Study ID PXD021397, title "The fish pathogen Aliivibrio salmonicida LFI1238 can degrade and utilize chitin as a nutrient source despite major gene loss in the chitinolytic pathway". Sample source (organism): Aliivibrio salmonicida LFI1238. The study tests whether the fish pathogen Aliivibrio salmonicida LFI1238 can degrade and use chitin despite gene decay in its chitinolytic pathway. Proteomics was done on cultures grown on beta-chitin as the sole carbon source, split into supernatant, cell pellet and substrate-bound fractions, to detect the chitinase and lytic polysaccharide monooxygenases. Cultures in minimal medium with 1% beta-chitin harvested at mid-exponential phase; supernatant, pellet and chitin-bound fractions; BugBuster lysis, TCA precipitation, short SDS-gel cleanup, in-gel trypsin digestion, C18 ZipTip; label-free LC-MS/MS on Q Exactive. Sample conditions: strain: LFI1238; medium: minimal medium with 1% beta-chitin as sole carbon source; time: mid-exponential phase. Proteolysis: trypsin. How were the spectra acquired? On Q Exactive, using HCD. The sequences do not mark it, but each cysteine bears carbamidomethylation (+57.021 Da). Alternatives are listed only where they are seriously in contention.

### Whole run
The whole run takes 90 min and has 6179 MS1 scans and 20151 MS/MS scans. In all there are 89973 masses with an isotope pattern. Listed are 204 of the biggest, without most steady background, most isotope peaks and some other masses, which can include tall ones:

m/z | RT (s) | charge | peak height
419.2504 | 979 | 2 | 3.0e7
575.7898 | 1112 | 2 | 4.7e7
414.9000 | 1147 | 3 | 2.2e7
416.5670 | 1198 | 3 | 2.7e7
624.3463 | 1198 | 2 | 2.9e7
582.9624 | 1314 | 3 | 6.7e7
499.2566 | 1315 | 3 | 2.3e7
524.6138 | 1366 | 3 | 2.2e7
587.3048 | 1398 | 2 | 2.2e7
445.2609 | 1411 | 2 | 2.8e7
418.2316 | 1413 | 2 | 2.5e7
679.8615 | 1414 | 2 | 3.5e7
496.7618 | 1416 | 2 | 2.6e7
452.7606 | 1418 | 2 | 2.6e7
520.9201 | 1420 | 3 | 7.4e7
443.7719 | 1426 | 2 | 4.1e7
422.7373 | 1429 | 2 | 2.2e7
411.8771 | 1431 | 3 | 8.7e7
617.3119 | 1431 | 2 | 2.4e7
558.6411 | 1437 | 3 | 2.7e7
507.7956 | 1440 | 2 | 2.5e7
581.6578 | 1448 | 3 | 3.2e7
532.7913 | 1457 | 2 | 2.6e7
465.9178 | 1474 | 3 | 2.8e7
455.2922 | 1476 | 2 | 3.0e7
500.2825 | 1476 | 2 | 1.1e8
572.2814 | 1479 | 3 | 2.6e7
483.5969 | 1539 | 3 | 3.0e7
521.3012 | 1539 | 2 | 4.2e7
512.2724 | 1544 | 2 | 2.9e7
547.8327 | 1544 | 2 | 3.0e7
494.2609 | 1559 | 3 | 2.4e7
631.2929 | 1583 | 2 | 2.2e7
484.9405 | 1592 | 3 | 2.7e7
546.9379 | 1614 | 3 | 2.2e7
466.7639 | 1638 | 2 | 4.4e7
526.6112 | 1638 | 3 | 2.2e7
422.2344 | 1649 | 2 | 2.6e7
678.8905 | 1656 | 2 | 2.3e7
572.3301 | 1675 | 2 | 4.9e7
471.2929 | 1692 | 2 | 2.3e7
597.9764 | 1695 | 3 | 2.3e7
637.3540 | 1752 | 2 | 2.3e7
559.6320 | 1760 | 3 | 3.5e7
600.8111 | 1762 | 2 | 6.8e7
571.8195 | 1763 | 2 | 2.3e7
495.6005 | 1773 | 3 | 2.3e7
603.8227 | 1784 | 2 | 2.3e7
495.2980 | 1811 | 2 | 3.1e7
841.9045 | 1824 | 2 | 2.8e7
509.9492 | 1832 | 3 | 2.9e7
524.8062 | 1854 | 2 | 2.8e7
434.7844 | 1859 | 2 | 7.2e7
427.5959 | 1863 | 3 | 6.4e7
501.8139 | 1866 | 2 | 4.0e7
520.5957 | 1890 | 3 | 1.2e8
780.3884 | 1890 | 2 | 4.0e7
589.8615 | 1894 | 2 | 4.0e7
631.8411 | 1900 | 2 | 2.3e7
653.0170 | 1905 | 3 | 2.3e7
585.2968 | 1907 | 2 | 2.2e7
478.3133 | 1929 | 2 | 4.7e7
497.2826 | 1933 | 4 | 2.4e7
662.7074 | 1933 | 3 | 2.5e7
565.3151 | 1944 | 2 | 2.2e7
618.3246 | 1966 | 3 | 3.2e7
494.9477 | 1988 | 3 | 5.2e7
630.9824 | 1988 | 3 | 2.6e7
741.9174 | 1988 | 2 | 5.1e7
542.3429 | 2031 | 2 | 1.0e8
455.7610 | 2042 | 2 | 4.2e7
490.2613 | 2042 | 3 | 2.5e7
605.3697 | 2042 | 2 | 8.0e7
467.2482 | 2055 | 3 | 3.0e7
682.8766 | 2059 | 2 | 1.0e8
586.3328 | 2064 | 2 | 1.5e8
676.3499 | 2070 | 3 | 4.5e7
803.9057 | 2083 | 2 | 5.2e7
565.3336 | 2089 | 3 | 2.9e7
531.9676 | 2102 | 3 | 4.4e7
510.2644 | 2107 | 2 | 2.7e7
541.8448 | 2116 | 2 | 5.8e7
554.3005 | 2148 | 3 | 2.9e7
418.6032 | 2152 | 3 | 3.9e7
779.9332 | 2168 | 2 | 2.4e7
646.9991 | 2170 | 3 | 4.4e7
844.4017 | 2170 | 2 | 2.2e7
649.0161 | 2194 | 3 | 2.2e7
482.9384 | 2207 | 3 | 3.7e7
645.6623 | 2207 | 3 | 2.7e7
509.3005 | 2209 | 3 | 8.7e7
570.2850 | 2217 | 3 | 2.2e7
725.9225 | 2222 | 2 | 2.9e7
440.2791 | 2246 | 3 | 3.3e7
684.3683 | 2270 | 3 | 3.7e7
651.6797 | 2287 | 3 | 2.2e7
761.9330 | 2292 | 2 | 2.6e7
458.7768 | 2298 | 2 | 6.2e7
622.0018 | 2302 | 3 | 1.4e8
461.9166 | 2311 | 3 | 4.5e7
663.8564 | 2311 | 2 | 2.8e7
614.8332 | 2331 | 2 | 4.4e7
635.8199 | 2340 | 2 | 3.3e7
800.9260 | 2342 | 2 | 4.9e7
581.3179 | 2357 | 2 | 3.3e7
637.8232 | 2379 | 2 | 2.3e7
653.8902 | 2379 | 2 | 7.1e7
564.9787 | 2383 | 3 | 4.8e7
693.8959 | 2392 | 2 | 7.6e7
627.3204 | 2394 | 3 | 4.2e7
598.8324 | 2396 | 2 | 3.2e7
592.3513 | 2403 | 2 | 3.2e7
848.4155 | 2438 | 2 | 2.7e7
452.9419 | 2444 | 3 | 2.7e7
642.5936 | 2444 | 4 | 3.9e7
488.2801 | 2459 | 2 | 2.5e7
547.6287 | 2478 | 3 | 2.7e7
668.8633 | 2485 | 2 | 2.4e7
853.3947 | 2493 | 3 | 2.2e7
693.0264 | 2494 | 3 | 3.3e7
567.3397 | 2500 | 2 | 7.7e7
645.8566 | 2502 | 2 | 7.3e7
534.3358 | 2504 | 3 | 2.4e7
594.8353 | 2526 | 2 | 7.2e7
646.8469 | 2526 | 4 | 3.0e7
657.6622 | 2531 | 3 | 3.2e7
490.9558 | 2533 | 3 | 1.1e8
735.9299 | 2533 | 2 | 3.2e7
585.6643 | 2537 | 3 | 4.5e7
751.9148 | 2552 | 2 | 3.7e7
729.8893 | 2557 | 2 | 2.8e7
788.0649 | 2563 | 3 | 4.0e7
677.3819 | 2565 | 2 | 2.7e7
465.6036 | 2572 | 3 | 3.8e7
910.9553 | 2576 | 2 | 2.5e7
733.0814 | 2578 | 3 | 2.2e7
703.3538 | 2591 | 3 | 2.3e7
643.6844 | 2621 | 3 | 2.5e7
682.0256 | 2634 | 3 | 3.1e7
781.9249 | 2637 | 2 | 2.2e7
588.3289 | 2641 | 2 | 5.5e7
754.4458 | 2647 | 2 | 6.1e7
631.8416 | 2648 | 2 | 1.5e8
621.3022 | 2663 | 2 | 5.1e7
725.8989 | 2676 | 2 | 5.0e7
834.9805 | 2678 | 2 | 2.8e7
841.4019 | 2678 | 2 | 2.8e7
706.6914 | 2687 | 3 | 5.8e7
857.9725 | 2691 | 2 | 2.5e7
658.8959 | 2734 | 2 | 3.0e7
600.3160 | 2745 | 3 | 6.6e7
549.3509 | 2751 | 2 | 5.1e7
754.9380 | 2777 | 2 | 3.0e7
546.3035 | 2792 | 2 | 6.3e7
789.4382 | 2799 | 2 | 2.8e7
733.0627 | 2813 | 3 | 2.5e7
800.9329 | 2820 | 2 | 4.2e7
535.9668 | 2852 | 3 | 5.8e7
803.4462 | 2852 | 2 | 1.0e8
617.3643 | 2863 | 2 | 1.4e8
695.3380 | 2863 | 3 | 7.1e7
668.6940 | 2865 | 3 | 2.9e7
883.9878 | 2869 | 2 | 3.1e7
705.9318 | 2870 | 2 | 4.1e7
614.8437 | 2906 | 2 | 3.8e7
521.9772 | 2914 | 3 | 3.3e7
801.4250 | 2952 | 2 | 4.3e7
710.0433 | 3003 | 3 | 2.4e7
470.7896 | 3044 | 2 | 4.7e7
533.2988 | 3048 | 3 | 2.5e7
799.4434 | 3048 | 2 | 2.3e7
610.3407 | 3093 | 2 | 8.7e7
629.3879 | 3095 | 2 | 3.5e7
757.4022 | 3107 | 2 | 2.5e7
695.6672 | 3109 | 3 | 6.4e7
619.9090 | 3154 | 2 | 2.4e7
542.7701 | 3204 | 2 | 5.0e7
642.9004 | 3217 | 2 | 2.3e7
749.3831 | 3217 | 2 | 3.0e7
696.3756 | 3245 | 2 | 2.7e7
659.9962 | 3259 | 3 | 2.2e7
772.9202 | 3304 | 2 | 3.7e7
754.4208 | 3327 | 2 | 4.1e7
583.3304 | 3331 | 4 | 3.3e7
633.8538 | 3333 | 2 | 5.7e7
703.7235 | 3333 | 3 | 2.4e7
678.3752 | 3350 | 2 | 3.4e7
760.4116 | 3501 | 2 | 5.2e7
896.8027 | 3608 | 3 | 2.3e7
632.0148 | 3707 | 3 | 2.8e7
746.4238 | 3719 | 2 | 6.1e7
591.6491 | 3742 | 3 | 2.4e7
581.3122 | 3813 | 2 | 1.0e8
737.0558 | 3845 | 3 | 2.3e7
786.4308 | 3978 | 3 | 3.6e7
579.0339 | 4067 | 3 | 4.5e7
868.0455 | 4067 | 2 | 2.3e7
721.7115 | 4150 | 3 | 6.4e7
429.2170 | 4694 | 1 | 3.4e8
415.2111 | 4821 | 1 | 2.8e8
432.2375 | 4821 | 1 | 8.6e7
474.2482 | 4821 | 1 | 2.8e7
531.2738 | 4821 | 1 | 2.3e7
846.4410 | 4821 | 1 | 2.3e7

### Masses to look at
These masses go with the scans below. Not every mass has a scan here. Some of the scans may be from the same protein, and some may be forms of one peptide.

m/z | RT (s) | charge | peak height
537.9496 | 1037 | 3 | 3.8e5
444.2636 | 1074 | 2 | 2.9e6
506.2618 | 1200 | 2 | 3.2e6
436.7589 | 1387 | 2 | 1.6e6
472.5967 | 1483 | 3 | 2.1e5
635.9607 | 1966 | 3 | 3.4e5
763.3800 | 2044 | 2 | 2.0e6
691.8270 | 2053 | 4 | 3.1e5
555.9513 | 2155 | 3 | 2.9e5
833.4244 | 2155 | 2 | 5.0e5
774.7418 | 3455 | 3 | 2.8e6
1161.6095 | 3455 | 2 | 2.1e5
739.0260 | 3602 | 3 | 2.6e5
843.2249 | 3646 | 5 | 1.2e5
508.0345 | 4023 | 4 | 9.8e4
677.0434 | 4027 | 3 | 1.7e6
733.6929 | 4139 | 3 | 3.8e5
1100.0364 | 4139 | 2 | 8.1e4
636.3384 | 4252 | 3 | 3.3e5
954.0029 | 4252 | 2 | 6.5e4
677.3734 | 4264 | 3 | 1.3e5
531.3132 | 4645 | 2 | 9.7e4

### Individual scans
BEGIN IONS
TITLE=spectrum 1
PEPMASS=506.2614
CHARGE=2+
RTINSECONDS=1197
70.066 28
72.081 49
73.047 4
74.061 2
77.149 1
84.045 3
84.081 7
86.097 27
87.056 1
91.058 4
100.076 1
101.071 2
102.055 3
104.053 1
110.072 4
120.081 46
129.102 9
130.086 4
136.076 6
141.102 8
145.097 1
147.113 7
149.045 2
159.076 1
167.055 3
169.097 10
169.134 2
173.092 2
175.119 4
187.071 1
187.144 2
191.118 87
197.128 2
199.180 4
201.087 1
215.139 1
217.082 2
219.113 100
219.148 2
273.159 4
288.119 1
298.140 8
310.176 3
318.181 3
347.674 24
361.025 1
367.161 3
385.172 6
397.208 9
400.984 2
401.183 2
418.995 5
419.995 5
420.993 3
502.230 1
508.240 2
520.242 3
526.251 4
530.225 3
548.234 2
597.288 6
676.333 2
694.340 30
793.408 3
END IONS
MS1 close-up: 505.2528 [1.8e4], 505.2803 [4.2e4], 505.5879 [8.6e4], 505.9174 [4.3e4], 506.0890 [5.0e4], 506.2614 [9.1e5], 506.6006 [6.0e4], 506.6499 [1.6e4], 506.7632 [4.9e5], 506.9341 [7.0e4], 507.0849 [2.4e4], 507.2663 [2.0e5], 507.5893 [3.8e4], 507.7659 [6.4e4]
Fragment ions: y1 (147.11), y2 (310.18), y3 (397.21), y4 (526.25), y5 (597.29), y6 (694.34), y6 2+ (347.67), y7 (793.41), b2 (219.11), b3 (318.18), y1-H2O (129.10), y1-NH3 (130.09), y4-H2O (508.24), y6-H2O (676.33), a2 (191.12), internal-PA-CO (141.10), internal-PA (169.10), internal-VP-CO (169.13), internal-AE-CO (173.09), internal-VP (197.13), internal-AE (201.09), internal-ES (217.08), internal-AES (288.12), internal-PAE (298.14), internal-PAES (385.17), internal-PAESY (548.23), Imm-P (70.07), Imm-V (72.08), Imm-E-H2O (84.05), Imm-K-NH3 (84.08), Imm-E (102.06), Imm-F (120.08), Imm-Y (136.08)
Peptide matches:
#1 AFVPAESYK	firm, 99%

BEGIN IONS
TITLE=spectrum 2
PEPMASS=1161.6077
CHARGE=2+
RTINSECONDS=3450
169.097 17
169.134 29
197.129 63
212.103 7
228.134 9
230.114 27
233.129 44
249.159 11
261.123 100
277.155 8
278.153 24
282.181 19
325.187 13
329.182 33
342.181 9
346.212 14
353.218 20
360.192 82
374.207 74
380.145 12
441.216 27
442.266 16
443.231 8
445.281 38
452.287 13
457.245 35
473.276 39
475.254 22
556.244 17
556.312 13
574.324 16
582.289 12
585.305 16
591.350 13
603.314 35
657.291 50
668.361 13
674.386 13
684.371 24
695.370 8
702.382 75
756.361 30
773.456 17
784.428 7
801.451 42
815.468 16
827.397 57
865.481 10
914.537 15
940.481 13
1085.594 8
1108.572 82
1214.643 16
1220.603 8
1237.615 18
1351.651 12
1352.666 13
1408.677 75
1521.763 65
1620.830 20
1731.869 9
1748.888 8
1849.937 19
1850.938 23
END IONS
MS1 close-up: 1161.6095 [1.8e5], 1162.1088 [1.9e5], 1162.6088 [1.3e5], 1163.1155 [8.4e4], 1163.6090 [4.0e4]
Fragment ions: y2 (278.15), y3 (441.22), y4 (556.24), y5 (657.29), y6 (756.36), y7 (827.40), y8 (940.48), y10 (1108.57), y11 (1237.62), y12 (1351.65), y13 (1408.68), y14 (1521.76), y15 (1620.83), y16 (1748.89), y17 (1849.94), b2 (197.13), b3 (360.19), b4 (473.28), b5 (574.32), b6 (702.38), b7 (801.45), b8 (914.54), b10 (1085.59), b11 (1214.64), y2-NH3 (261.12), y16-NH3 (1731.87), b3-H2O (342.18), b5-H2O (556.31), b6-H2O (684.37), b7-NH3 (784.43), a2 (169.13), a4 (445.28), a6 (674.39), a7 (773.46), internal-PA (169.10), internal-TQ-H2O (212.10), internal-QV (228.13), internal-TQ (230.11), internal-YI-CO (249.16), internal-YI (277.16), internal-PAI (282.18), internal-TQV (329.18), internal-PAIA (353.22), internal-PYI (374.21), internal-TDY (380.15), internal-ITQV (442.27), internal-PAIAV (452.29), internal-PYIT (475.25), internal-PYITQ (603.31), y12 iso1 (1352.67), y17 iso1 (1850.94)
Peptide matches:
#1 VPYITQVLGNEPAIAVTDYMK	firm, 99%

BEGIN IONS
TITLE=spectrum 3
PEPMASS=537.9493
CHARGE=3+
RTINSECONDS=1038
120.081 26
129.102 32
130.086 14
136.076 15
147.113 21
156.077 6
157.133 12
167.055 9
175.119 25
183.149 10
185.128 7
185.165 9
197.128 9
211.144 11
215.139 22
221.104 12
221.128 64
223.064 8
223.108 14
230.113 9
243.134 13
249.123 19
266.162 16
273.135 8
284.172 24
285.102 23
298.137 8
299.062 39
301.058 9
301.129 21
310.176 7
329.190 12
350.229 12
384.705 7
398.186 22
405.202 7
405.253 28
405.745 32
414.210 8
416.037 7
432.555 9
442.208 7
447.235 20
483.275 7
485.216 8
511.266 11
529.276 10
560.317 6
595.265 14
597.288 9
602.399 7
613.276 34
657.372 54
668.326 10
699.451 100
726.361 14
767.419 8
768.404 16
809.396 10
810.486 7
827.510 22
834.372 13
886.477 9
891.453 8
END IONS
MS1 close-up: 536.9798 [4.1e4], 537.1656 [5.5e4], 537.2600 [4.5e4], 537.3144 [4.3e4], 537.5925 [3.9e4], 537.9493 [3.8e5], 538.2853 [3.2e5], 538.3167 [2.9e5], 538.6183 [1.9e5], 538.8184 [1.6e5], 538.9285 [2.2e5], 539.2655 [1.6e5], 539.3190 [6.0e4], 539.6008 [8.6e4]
Fragment ions: y1 (147.11), y2 (284.17), y3 (447.24), y4 (560.32), y5 (657.37), y5 2+ (329.19), y7 (886.48), b2 (285.10), b3 (398.19), b4 (485.22), b5 (613.28), b6 (726.36), b7 2+ (414.21), y1-H2O (129.10), y1-NH3 (130.09), y2-H2O (266.16), y6-NH3 (768.40), y6-NH3 2+ (384.71), b2-CH4SO (221.10), b5-H2O (595.27), b5-H2O 2+ (298.14), b7-H2O (809.40), b7-H2O 2+ (405.20), internal-PIYH (511.27), Imm-Y (136.08)
Peptide matches:
#1 M[+15.9949]HLSQLTQPIYHK	firm, 99%

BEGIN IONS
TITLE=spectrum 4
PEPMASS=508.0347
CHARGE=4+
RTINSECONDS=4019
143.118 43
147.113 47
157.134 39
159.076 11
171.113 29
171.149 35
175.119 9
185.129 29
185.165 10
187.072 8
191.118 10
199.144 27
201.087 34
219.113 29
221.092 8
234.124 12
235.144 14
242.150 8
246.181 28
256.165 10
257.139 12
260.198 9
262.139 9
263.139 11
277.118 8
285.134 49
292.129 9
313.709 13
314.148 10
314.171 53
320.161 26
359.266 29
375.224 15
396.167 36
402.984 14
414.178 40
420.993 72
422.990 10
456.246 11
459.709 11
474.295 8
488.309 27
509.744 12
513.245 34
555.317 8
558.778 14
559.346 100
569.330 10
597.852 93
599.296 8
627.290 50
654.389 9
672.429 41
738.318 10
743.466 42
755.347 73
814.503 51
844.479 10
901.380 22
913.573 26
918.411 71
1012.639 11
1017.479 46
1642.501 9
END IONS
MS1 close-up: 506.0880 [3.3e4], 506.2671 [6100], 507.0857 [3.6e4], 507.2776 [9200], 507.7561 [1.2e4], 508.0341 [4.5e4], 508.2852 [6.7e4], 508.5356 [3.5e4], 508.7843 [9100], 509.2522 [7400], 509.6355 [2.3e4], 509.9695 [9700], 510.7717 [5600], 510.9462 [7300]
Fragment ions: y1 (147.11), y2 (246.18), y3 (359.27), y4 (488.31), y5 (559.35), y6 (672.43), y7 (743.47), y8 (814.50), y9 (913.57), y10 (1012.64), b2 (285.13), b3 (414.18), b4 (513.25), b5 (627.29), b5 2+ (314.15), b7 (755.35), b8 (918.41), b8 2+ (459.71), b9 (1017.48), b10 2+ (558.78), b3-H2O (396.17), b7-NH3 (738.32), b8-NH3 (901.38), a2 (257.14), a5 (599.30), internal-VA-CO (143.12), internal-AL-CO (157.13), internal-VA (171.11), internal-VV-CO (171.15), internal-AL (185.13), internal-VV (199.14), internal-AE (201.09), internal-GY (221.09), internal-YV-CO (235.14), internal-VAA (242.15), internal-AAL (256.17), internal-YV (263.14), internal-FE (277.12), internal-AGY (292.13), internal-LAE (314.17), internal-GYV (320.16)
Peptide matches:
#1 HFEVNAGYVVVAALAELVK	firm, 99%

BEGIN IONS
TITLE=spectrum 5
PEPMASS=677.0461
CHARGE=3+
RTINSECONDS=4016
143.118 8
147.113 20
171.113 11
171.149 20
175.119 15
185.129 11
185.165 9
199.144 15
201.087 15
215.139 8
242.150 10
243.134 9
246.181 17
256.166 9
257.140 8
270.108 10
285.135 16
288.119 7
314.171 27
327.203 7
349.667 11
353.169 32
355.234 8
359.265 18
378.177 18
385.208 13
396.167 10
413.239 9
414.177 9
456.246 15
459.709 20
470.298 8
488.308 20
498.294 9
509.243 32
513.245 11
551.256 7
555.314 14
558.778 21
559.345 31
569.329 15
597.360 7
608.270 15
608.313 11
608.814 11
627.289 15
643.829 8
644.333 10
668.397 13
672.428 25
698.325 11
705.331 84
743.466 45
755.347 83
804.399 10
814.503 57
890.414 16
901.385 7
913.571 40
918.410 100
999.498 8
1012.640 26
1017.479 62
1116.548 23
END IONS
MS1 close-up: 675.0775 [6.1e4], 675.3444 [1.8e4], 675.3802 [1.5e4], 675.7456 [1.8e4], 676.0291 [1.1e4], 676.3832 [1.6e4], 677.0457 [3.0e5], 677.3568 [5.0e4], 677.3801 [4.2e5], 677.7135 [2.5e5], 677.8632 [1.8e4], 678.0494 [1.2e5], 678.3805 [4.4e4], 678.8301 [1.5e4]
The same neutral mass as scan 4, at another charge and at about the same time. Shared peaks include scan 4's y3, y4, y5, y6, y7, y8, y9 and y10.
Fragment ions: y1 (147.11), y2 (246.18), y3 (359.27), y4 (488.31), y5 (559.35), y6 (672.43), y7 (743.47), y8 (814.50), y9 (913.57), y10 (1012.64), b2 (285.14), b3 (414.18), b4 (513.25), b5 (627.29), b6 (698.33), b6 2+ (349.67), b7 (755.35), b7 2+ (378.18), b8 (918.41), b8 2+ (459.71), b9 (1017.48), b9 2+ (509.24), b10 (1116.55), b10 2+ (558.78), b11 2+ (608.31), b12 2+ (643.83), y4-H2O (470.30), b3-H2O (396.17), b8-NH3 (901.39), a2 (257.14), a8 (890.41), internal-VA-CO (143.12), internal-VA (171.11), internal-VV-CO (171.15), internal-AL (185.13), internal-VV (199.14), internal-AE (201.09), internal-EL-CO (215.14), internal-VAA (242.15), internal-EL (243.13), internal-AAL (256.17), internal-LAE (314.17), internal-AALA (327.20), internal-VAAL (355.23), internal-ALAE (385.21), internal-AELV (413.24), b11 2+ iso1 (608.81), b12 2+ iso1 (644.33)
Peptide matches:
#1 HFEVNAGYVVVAALAELVK	firm, 99%
Apparently also in the isolation window: GTEILEGLDAILVPGGFGDR (3+, m/z 677.02): y1 (175.12), b3 (288.12), y5 (551.26), y7 (705.33), y8 (804.40), b10 (999.50)

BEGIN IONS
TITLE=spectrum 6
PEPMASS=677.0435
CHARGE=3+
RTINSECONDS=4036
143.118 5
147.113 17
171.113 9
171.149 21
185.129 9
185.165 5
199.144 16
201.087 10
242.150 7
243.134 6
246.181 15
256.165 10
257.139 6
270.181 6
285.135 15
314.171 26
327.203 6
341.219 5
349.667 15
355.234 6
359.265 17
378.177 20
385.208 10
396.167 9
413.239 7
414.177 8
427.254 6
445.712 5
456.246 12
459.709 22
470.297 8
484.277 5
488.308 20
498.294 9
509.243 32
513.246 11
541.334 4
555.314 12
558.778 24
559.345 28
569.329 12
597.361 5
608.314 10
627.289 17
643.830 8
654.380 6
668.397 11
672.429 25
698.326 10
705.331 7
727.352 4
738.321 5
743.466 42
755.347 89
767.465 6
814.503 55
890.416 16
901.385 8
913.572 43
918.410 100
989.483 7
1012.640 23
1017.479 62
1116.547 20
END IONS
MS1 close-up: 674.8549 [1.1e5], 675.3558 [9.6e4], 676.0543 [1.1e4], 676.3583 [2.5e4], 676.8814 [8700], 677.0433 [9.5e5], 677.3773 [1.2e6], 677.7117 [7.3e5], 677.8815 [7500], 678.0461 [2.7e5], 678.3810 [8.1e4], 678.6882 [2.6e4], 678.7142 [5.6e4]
Same neutral mass as scan 4, at another charge and at about the same time. Recurring here: that scan's y3, y4, y5, y6, y7, y8, y9 and y10.
Fragment ions: y1 (147.11), y2 (246.18), y3 (359.27), y4 (488.31), y5 (559.35), y6 (672.43), y7 (743.47), y8 (814.50), y9 (913.57), y10 (1012.64), b2 (285.14), b3 (414.18), b4 (513.25), b5 (627.29), b6 (698.33), b6 2+ (349.67), b7 (755.35), b7 2+ (378.18), b8 (918.41), b8 2+ (459.71), b9 (1017.48), b9 2+ (509.24), b10 (1116.55), b10 2+ (558.78), b11 2+ (608.31), b12 2+ (643.83), y4-H2O (470.30), y5-H2O (541.33), b3-H2O (396.17), b7-NH3 (738.32), b8-NH3 (901.39), a2 (257.14), a7 (727.35), a8 (890.42), a9 (989.48), internal-VA-CO (143.12), internal-VA (171.11), internal-VV-CO (171.15), internal-AL (185.13), internal-VV (199.14), internal-AE (201.09), internal-VAA (242.15), internal-EL (243.13), internal-AAL (256.17), internal-VVA (270.18), internal-LAE (314.17), internal-AALA (327.20), internal-VVAA (341.22), internal-VAAL (355.23), internal-ALAE (385.21), internal-AELV (413.24), internal-LAEL (427.25)
Peptide matches:
#1 HFEVNAGYVVVAALAELVK	firm, 99%

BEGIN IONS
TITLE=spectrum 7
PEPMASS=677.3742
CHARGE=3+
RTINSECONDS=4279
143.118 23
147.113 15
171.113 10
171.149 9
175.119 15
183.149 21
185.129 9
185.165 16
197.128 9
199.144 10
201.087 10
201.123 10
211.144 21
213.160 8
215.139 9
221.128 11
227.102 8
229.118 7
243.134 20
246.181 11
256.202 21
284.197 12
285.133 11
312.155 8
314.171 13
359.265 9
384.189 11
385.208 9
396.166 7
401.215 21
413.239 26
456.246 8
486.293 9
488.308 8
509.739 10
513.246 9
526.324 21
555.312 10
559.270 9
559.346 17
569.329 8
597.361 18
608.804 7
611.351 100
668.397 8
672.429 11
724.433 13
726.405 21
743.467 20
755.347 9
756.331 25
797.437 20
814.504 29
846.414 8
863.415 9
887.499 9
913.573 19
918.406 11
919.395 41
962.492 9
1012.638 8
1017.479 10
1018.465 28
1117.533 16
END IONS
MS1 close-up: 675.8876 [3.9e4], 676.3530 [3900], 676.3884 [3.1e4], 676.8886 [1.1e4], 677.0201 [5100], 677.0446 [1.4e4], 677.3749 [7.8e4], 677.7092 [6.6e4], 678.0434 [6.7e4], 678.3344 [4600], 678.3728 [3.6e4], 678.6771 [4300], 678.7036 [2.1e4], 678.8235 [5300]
Against scan 5, the neutral mass is about 0.98 Da heavier. The peaks in common include scan 5's y3, y4, y5, y6, y7, y8, y9 and y10. Moved by the same mass, divided by the ion's charge: scan 5's b7 to 756.33, b8 to 919.40, b9 to 1018.47, b9 2+ to 509.74, b10 to 1117.53.
Fragment ions: y1 (147.11), y2 (246.18), y3 (359.27), y4 (488.31), y5 (559.35), y6 (672.43), y7 (743.47), y8 (814.50), y9 (913.57), y10 (1012.64), b2 (285.13), b4 (513.25), b7 (756.33), b8 (919.40), b9 (1018.47), b9 2+ (509.74), b10 (1117.53), b10 2+ (559.27), b11 2+ (608.80), b3-H2O (396.17), internal-LAE (314.17), internal-ALAE (385.21), internal-AELV (413.24)
Peptide matches:
#1 HFEVN[+0.9840]AGYVVVAALAELVK	good, 95%

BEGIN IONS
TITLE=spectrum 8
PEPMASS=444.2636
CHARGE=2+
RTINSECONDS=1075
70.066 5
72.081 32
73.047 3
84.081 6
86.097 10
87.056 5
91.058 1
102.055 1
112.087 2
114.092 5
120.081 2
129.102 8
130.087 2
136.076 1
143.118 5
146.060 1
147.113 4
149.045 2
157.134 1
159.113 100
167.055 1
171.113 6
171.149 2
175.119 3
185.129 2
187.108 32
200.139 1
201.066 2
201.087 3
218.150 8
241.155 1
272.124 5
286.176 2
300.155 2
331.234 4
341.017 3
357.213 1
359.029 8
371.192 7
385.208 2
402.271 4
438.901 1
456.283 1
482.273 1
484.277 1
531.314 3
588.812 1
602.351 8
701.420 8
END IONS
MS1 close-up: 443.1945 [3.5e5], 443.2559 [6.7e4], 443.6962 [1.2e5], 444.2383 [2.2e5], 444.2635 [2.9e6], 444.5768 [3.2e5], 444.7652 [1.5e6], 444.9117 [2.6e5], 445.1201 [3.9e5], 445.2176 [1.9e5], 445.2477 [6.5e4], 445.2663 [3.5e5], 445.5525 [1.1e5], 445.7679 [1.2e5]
Fragment ions: y1 (147.11), y2 (218.15), y3 (331.23), y4 (402.27), y5 (531.31), y6 (602.35), y7 (701.42), b2 (187.11), b3 (286.18), b4 (357.21), y1-H2O (129.10), y1-NH3 (130.09), y2-H2O (200.14), a2 (159.11), internal-VA-CO (143.12), internal-AI-CO (157.13), internal-VA (171.11), internal-AI (185.13), internal-AE (201.09), internal-AEA (272.12), internal-VAE (300.16), internal-VAEA (371.19), internal-AEAI (385.21), Imm-V (72.08), Imm-K-NH3 (84.08), Imm-L/I (86.10), Imm-E (102.06)
Peptide matches:
#1 SVVAEAIAK	firm, 99%

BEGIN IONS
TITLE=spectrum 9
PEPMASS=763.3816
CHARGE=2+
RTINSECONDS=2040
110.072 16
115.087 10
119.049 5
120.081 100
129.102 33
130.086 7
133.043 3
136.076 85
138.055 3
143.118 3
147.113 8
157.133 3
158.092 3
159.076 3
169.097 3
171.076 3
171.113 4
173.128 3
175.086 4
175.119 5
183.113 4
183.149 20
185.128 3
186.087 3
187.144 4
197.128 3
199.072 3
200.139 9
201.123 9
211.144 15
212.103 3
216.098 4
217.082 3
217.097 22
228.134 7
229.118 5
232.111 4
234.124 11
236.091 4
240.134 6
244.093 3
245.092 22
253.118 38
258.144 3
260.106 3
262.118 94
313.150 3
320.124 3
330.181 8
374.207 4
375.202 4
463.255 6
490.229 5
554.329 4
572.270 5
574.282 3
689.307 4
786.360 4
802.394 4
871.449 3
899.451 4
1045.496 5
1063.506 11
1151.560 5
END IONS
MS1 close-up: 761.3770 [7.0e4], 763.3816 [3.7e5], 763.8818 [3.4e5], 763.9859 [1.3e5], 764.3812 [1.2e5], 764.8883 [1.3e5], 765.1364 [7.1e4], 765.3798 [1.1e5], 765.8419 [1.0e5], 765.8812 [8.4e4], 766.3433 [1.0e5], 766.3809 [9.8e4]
Fragment ions: y2 (253.12), y4 (463.26), y10 (1151.56), b2 (262.12), b3 (375.20), b4 (490.23), b9 (1063.51), b2-NH3 (245.09), b9-H2O (1045.50), b10-NH3 2+ (572.27), a2 (234.12), internal-PL-CO (183.15), internal-DT-H2O (199.07), internal-NI-CO (200.14), internal-ID-CO (201.12), internal-PL (211.14), internal-NP (212.10), internal-TN (216.10), internal-DT (217.08), internal-NI (228.13), internal-ID (229.12), internal-EK-H2O (240.13), internal-EK (258.14), internal-TNP (313.15), internal-PLY (374.21), Imm-F (120.08), Imm-Y (136.08)
Peptide matches:
#1 FNIDTEKTNPLYA	good, 90%

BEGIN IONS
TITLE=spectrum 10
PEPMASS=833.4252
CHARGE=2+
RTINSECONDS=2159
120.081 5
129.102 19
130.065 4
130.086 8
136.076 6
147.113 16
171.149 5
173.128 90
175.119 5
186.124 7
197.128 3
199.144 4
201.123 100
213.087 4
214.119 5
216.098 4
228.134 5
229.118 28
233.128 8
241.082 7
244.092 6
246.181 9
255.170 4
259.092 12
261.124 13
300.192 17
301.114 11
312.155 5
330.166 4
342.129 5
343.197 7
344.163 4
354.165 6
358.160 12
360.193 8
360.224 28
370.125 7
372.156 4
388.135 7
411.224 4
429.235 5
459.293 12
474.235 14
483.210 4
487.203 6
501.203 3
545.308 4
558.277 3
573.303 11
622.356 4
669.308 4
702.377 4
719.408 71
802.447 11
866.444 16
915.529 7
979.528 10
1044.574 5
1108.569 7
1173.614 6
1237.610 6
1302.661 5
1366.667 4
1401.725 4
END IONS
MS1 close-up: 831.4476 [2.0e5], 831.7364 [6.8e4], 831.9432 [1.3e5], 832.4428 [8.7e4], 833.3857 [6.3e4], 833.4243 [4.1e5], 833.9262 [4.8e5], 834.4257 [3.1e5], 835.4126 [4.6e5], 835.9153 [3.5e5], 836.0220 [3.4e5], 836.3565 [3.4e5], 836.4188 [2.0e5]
Fragment ions: y1 (147.11), y2 (246.18), y3 (360.22), y4 (459.29), y5 (622.36), y6 (719.41), y7 (866.44), y8 (979.53), y9 (1108.57), y10 (1237.61), y11 (1366.67), b2 (201.12), b3 (300.19), b4 (429.24), b5 (558.28), y1-H2O (129.10), y1-NH3 (130.09), y3-NH3 (343.20), y6-NH3 (702.38), y7-CH4SO (802.45), y8-CH4SO (915.53), y9-CH4SO (1044.57), y10-CH4SO (1173.61), y11-CH4SO (1302.66), y12-CH4SO (1401.73), b4-H2O (411.22), b6-H2O (669.31), a2 (173.13), internal-VV-CO (171.15), internal-VN-CO (186.12), internal-VV (199.14), internal-VN (214.12), internal-VE (229.12), internal-PY-CO (233.13), internal-EE-H2O (241.08), internal-EE (259.09), internal-PY (261.12), internal-VEE (358.16), internal-PYV (360.19), internal-EEE-H2O (370.13), internal-EEE (388.14), internal-PYVN (474.24), internal-VEEE (487.20), internal-PYVNV (573.30), Imm-Y (136.08)
Peptide matches:
#1 TVVEEELM[+15.9949]PYVNVK	firm, 99%

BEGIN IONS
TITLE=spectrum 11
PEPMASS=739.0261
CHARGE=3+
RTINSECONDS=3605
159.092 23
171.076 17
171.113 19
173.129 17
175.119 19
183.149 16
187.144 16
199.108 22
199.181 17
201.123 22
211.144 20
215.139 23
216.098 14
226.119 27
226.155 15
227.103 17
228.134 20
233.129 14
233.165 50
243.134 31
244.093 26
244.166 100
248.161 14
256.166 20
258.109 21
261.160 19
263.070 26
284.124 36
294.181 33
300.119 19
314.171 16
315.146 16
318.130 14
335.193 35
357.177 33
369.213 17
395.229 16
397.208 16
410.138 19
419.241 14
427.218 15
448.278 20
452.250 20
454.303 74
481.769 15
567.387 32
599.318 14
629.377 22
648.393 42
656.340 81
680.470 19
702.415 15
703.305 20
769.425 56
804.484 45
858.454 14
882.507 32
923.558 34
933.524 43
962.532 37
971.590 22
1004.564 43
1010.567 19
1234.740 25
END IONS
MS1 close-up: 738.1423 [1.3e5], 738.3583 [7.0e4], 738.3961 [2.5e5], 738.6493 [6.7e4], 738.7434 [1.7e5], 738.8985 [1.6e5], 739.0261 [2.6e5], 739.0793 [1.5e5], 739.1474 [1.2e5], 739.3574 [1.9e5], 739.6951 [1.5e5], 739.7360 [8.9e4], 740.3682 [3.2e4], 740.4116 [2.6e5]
Fragment ions: y2 (248.16), y3 (335.19), y4 (448.28), y6 (648.39), y8 (804.48), y9 (933.52), y10 (1004.56), b3 (318.13), b6 (703.31), b2-H2O (171.08), b3-H2O (300.12)
Peptide matches:
#1 TSEWQAFDM[+15.9949]VAEGVSLLSTK	good, 90%
Apparently also in the isolation window: AALEATLEGVTGALKDGDQVQLIGFGTFK (4+, m/z 738.15): b3 (256.17), y2 (294.18), y3 (395.23), y4 (452.25), y5 (599.32), y6 (656.34), y7 (769.43), y8 (882.51), y9 (1010.57)

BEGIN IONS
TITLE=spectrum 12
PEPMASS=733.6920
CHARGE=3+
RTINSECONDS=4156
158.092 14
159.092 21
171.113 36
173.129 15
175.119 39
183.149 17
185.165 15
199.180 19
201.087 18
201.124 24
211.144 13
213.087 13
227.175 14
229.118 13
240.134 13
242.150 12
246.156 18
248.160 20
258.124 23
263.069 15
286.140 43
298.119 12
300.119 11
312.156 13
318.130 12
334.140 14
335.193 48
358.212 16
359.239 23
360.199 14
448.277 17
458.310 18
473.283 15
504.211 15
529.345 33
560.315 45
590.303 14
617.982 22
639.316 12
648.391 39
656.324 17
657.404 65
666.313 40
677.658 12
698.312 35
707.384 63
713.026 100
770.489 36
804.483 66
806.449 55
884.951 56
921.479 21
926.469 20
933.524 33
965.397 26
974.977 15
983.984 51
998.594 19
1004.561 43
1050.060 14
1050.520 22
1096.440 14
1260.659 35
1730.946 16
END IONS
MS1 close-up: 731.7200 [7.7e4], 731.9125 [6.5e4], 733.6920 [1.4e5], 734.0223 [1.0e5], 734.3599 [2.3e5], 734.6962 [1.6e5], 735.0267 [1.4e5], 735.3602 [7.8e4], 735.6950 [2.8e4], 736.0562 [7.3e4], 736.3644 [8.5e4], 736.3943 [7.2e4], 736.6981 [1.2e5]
Compared with scan 11, this peptide measures about 16.00 Da lighter. The peaks in common include that scan's b3, y2, y3, y4, y6, y8, y9 and y10.
Fragment ions: y2 (248.16), y3 (335.19), y4 (448.28), y6 (648.39), y8 (804.48), y9 (933.52), y10 (1004.56), b3 (318.13), b4 (504.21), b8 (965.40), b9 (1096.44), b3-H2O (300.12), internal-EGV (286.14), internal-AFD (334.14)
Peptide matches:
#1 TSEWQAFDMVAEGVSLLSTK	firm, 99%

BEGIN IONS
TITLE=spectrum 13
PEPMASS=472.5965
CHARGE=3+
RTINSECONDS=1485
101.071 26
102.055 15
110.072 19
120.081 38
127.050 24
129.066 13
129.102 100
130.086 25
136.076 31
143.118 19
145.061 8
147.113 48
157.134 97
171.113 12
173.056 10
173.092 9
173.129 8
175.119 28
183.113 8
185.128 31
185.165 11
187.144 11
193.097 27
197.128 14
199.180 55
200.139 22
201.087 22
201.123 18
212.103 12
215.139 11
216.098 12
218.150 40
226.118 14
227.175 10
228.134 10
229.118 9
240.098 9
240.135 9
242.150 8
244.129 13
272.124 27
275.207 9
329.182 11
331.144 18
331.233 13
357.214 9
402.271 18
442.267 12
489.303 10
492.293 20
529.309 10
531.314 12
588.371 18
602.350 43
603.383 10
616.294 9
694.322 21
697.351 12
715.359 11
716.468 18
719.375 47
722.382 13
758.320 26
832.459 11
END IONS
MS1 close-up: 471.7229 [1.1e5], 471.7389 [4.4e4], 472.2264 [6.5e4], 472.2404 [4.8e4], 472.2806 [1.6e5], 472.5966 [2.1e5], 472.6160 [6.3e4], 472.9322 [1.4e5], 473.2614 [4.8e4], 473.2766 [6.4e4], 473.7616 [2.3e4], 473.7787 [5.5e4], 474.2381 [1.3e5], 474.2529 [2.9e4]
Relative to scan 8, the neutral mass is about 528.26 Da heavier. The peaks in common include that scan's y1, y2, y3, y4, y5 and y6. Shifted by that mass: that scan's b2 to 715.36 (b7 here).
Fragment ions: y1 (147.11), y2 (218.15), y3 (331.23), y4 (402.27), y5 (531.31), y6 (602.35), b2 (173.06), b6 (616.29), b7 (715.36), y1-H2O (129.10), y1-NH3 (130.09), y2-H2O (200.14), y2-NH3 (201.12), b7-H2O (697.35), a2 (145.06), internal-AEA (272.12), internal-IDK (357.21), Imm-E (102.06)
Peptide matches:
#1 GDIDKSVVAEAIAK	firm, 99%

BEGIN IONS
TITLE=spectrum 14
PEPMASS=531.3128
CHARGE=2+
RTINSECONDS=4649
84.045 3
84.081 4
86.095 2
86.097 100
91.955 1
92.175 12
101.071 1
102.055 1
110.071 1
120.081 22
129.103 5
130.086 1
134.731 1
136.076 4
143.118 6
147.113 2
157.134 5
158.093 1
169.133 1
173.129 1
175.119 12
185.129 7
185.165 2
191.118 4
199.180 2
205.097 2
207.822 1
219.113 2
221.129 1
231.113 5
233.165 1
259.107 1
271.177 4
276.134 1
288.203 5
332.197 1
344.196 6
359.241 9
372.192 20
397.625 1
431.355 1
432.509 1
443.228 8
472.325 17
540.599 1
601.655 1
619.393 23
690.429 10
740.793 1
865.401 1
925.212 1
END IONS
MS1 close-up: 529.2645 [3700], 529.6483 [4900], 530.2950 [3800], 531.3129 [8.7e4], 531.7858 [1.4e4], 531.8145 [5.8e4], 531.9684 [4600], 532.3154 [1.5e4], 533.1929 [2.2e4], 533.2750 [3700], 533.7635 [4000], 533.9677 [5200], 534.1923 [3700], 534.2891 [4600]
Fragment ions: y1 (175.12), y2 (288.20), y3 (359.24), y4 (472.33), y5 (619.39), y6 (690.43), b2 (259.11), b3 (372.19), b4 (443.23), y1-NH3 (158.09), y2-NH3 (271.18), a1 (84.05), a2 (231.11), a3 (344.20), internal-LA-CO (157.13), internal-LA (185.13), internal-AF-CO (191.12), internal-AF (219.11), internal-FLA (332.20), Imm-L/I (86.10), Imm-Q (101.07), Imm-F (120.08)
Peptide matches:
#1 [-17.0265]-QFLAFLALR	firm, 99%

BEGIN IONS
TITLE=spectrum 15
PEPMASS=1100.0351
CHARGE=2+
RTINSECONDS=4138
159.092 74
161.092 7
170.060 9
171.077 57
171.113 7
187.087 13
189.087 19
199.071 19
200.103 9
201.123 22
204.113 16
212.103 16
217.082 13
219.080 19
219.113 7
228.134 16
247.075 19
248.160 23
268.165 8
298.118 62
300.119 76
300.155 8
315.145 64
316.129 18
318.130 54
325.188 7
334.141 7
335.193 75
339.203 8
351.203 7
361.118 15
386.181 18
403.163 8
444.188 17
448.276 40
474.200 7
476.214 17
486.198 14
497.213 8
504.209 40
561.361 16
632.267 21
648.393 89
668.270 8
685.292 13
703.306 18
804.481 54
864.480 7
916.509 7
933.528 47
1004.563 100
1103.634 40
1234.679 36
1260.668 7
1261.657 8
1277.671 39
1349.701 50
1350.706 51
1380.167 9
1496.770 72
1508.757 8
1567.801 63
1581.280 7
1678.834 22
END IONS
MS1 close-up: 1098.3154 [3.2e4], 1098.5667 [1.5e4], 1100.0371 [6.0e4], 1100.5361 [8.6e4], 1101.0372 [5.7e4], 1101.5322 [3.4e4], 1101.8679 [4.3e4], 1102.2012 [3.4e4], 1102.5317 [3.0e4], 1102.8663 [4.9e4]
The same neutral mass as scan 12, in a different charge state and at about the same time. Recurring here: that scan's b4, y2, y3, y4, y6, y8, y9 and y10.
Fragment ions: y2 (248.16), y3 (335.19), y4 (448.28), y5 (561.36), y6 (648.39), y8 (804.48), y9 (933.53), y10 (1004.56), y11 (1103.63), y12 (1234.68), y13 (1349.70), y14 (1496.77), y15 (1567.80), b2 (189.09), b3 (318.13), b4 (504.21), b5 (632.27), b6 (703.31), y16-NH3 (1678.83), b2-H2O (171.08), b3-H2O (300.12), b4-H2O (486.20), b6-H2O (685.29), a2 (161.09), a4 (476.21), internal-VA (171.11), internal-SE-H2O (199.07), internal-QA (200.10), internal-SL (201.12), internal-SE (217.08), internal-DM-CO (219.08), internal-AF (219.11), internal-DM (247.08), internal-EW-H2O (298.12), internal-VAE (300.16), internal-WQ (315.15), internal-EW (316.13), internal-AFD (334.14), internal-WQA (386.18), internal-SEW (403.16), internal-EWQ (444.19), Imm-W (159.09), y13 iso1 (1350.71)
Peptide matches:
#1 TSEWQAFDMVAEGVSLLSTK	firm, 99%

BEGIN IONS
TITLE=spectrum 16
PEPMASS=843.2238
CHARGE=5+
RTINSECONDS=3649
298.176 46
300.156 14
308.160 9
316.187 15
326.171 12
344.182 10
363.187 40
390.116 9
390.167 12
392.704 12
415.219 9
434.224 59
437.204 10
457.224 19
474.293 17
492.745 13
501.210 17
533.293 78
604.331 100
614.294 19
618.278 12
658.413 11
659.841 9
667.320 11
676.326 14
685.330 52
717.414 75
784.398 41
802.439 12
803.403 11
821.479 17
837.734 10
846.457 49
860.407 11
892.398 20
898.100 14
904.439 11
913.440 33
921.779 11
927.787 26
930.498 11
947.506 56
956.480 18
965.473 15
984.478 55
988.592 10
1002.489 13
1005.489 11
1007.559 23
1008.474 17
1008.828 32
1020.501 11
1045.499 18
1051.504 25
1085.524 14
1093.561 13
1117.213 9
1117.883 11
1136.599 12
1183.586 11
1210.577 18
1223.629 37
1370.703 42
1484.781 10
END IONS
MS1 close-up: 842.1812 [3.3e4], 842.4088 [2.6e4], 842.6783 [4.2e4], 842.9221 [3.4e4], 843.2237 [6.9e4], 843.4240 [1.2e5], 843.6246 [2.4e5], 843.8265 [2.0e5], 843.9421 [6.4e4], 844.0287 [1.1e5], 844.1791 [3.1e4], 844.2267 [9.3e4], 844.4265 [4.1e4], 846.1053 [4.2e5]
Fragment ions: y3 (363.19), y4 (434.22), y5 (533.29), y6 (604.33), y7 (717.41), y8 (846.46), y9 (947.51), y12 2+ (659.84), b4 (501.21), b5 (614.29), b6 (685.33), b7 (784.40), b7 2+ (392.70), b8 (913.44), b8 2+ (457.22), b9 (984.48), b9 2+ (492.75), b11 (1210.58), b25 3+ (927.79), b26 3+ (965.47), b28 3+ (1051.50), y8-NH3 2+ (415.22), y14-H2O (1484.78), b6-H2O (667.32), a9 (956.48), internal-DLA (300.16), internal-ELT-H2O (326.17), internal-ELT (344.18), internal-PEY (390.17), internal-PEYLD (618.28)
Peptide matches:
#1 HTFDLAVEAPEYLDEKNDALHTSLAIEELTELAVADTK	good, 90%

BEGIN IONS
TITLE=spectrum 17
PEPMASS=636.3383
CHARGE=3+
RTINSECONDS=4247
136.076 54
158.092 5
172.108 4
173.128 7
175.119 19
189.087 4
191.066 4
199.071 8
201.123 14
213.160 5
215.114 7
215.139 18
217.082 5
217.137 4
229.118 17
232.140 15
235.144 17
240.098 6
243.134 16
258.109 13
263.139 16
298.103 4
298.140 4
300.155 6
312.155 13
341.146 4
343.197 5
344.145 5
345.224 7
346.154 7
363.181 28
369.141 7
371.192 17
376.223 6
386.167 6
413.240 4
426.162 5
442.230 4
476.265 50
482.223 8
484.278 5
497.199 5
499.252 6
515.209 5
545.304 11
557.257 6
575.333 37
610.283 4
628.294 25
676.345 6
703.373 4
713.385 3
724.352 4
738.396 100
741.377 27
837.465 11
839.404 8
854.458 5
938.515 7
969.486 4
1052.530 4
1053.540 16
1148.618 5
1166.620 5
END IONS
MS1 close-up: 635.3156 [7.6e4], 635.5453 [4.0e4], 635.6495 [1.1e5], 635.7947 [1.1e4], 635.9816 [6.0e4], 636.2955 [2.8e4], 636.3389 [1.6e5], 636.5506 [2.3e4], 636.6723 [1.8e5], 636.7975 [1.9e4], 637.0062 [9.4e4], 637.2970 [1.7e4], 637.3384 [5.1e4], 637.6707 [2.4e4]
Fragment ions: y1 (175.12), y2 (232.14), y3 (363.18), y4 (476.27), y5 (575.33), y6 (738.40), y7 (837.47), y8 (938.52), y9 (1053.54), y10 (1166.62), b2 (243.13), b3 (371.19), b4 (442.23), b5 (557.26), b6 (628.29), b7 (741.38), b8 (854.46), b9 (969.49), y1-NH3 (158.09), y2-NH3 (215.11), y3-NH3 (346.15), y10-H2O (1148.62), b6-H2O (610.28), b7-NH3 (724.35), b10-H2O (1052.53), a2 (215.14), a3 (343.20), a7 (713.39), internal-TV-CO (173.13), internal-DT-CO (189.09), internal-DT-H2O (199.07), internal-TV (201.12), internal-VL (213.16), internal-DT (217.08), internal-VY-CO (235.14), internal-EQ-H2O (240.10), internal-EQ (258.11), internal-VY (263.14), internal-DAI (300.16), internal-YVL (376.22), internal-QADA (386.17), internal-DAII (413.24), Imm-Y (136.08)
Peptide matches:
#1 IEQADAIIDTVYVLMGR	firm, 99%
Apparently also in the isolation window: VEDVVTFFQYMAEGLR (3+, m/z 635.32): b2 (229.12), b3 (344.15), y3 (345.22), y5 (545.30), y6 (676.35), y7 (839.40)

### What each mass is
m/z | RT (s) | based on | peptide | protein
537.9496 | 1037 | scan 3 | M[+15.9949]HLSQLTQPIYHK | SAM-dependent methyltransferase (B6EPZ1)
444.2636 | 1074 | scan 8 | SVVAEAIAK | aceE
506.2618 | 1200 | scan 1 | AFVPAESYK | aceE
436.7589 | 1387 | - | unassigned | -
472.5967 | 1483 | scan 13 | GDIDKSVVAEAIAK | aceE
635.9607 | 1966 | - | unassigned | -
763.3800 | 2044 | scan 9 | FNIDTEKTNPLYA | aceE
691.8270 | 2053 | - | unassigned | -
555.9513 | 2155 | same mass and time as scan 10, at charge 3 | TVVEEELM[+15.9949]PYVNVK | Toluene tolerance protein Ttg2 (B6EMB2)
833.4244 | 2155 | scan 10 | TVVEEELM[+15.9949]PYVNVK | Toluene tolerance protein Ttg2 (B6EMB2)
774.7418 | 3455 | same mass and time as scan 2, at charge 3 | VPYITQVLGNEPAIAVTDYMK | aceE
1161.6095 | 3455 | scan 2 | VPYITQVLGNEPAIAVTDYMK | aceE
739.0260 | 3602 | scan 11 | TSEWQAFDM[+15.9949]VAEGVSLLSTK | Toluene tolerance protein Ttg2 (B6EMB2)
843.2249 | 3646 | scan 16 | HTFDLAVEAPEYLDEKNDALHTSLAIEELTELAVADTK | SAM-dependent methyltransferase (B6EPZ1)
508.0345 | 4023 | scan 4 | HFEVNAGYVVVAALAELVK | aceE
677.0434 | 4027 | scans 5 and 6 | HFEVNAGYVVVAALAELVK | aceE
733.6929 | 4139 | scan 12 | TSEWQAFDMVAEGVSLLSTK | Toluene tolerance protein Ttg2 (B6EMB2)
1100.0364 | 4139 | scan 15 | TSEWQAFDMVAEGVSLLSTK | Toluene tolerance protein Ttg2 (B6EMB2)
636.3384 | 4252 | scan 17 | IEQADAIIDTVYVLMGR | SAM-dependent methyltransferase (B6EPZ1)
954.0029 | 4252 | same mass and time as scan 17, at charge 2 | IEQADAIIDTVYVLMGR | SAM-dependent methyltransferase (B6EPZ1)
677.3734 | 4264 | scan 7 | HFEVN[+0.9840]AGYVVVAALAELVK | aceE
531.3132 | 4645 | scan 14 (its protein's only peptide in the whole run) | [-17.0265]-QFLAFLALR | VSAL_II0887 (rests on one peptide)

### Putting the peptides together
- Scans 1, 2, 4, 5, 6, 7, 8, 9 and 13: 6 peptides of Pyruvate dehydrogenase E1 component (aceE, B6ELF6). These scans cover residues 786-806, 814-822, 841-859 and 861-887 of its 887 residues.
- Scans 3, 16 and 17: 3 peptides of SAM-dependent methyltransferase (VSAL_II1103, B6EPZ1). These scans cover residues 1-13 and 23-77 of its 190 residues.
- Scans 10, 11, 12 and 15: 2 peptides of Toluene tolerance protein Ttg2 (VSAL_I0508, B6EMB2). These scans cover residues 60-73 and 160-179 of its 213 residues.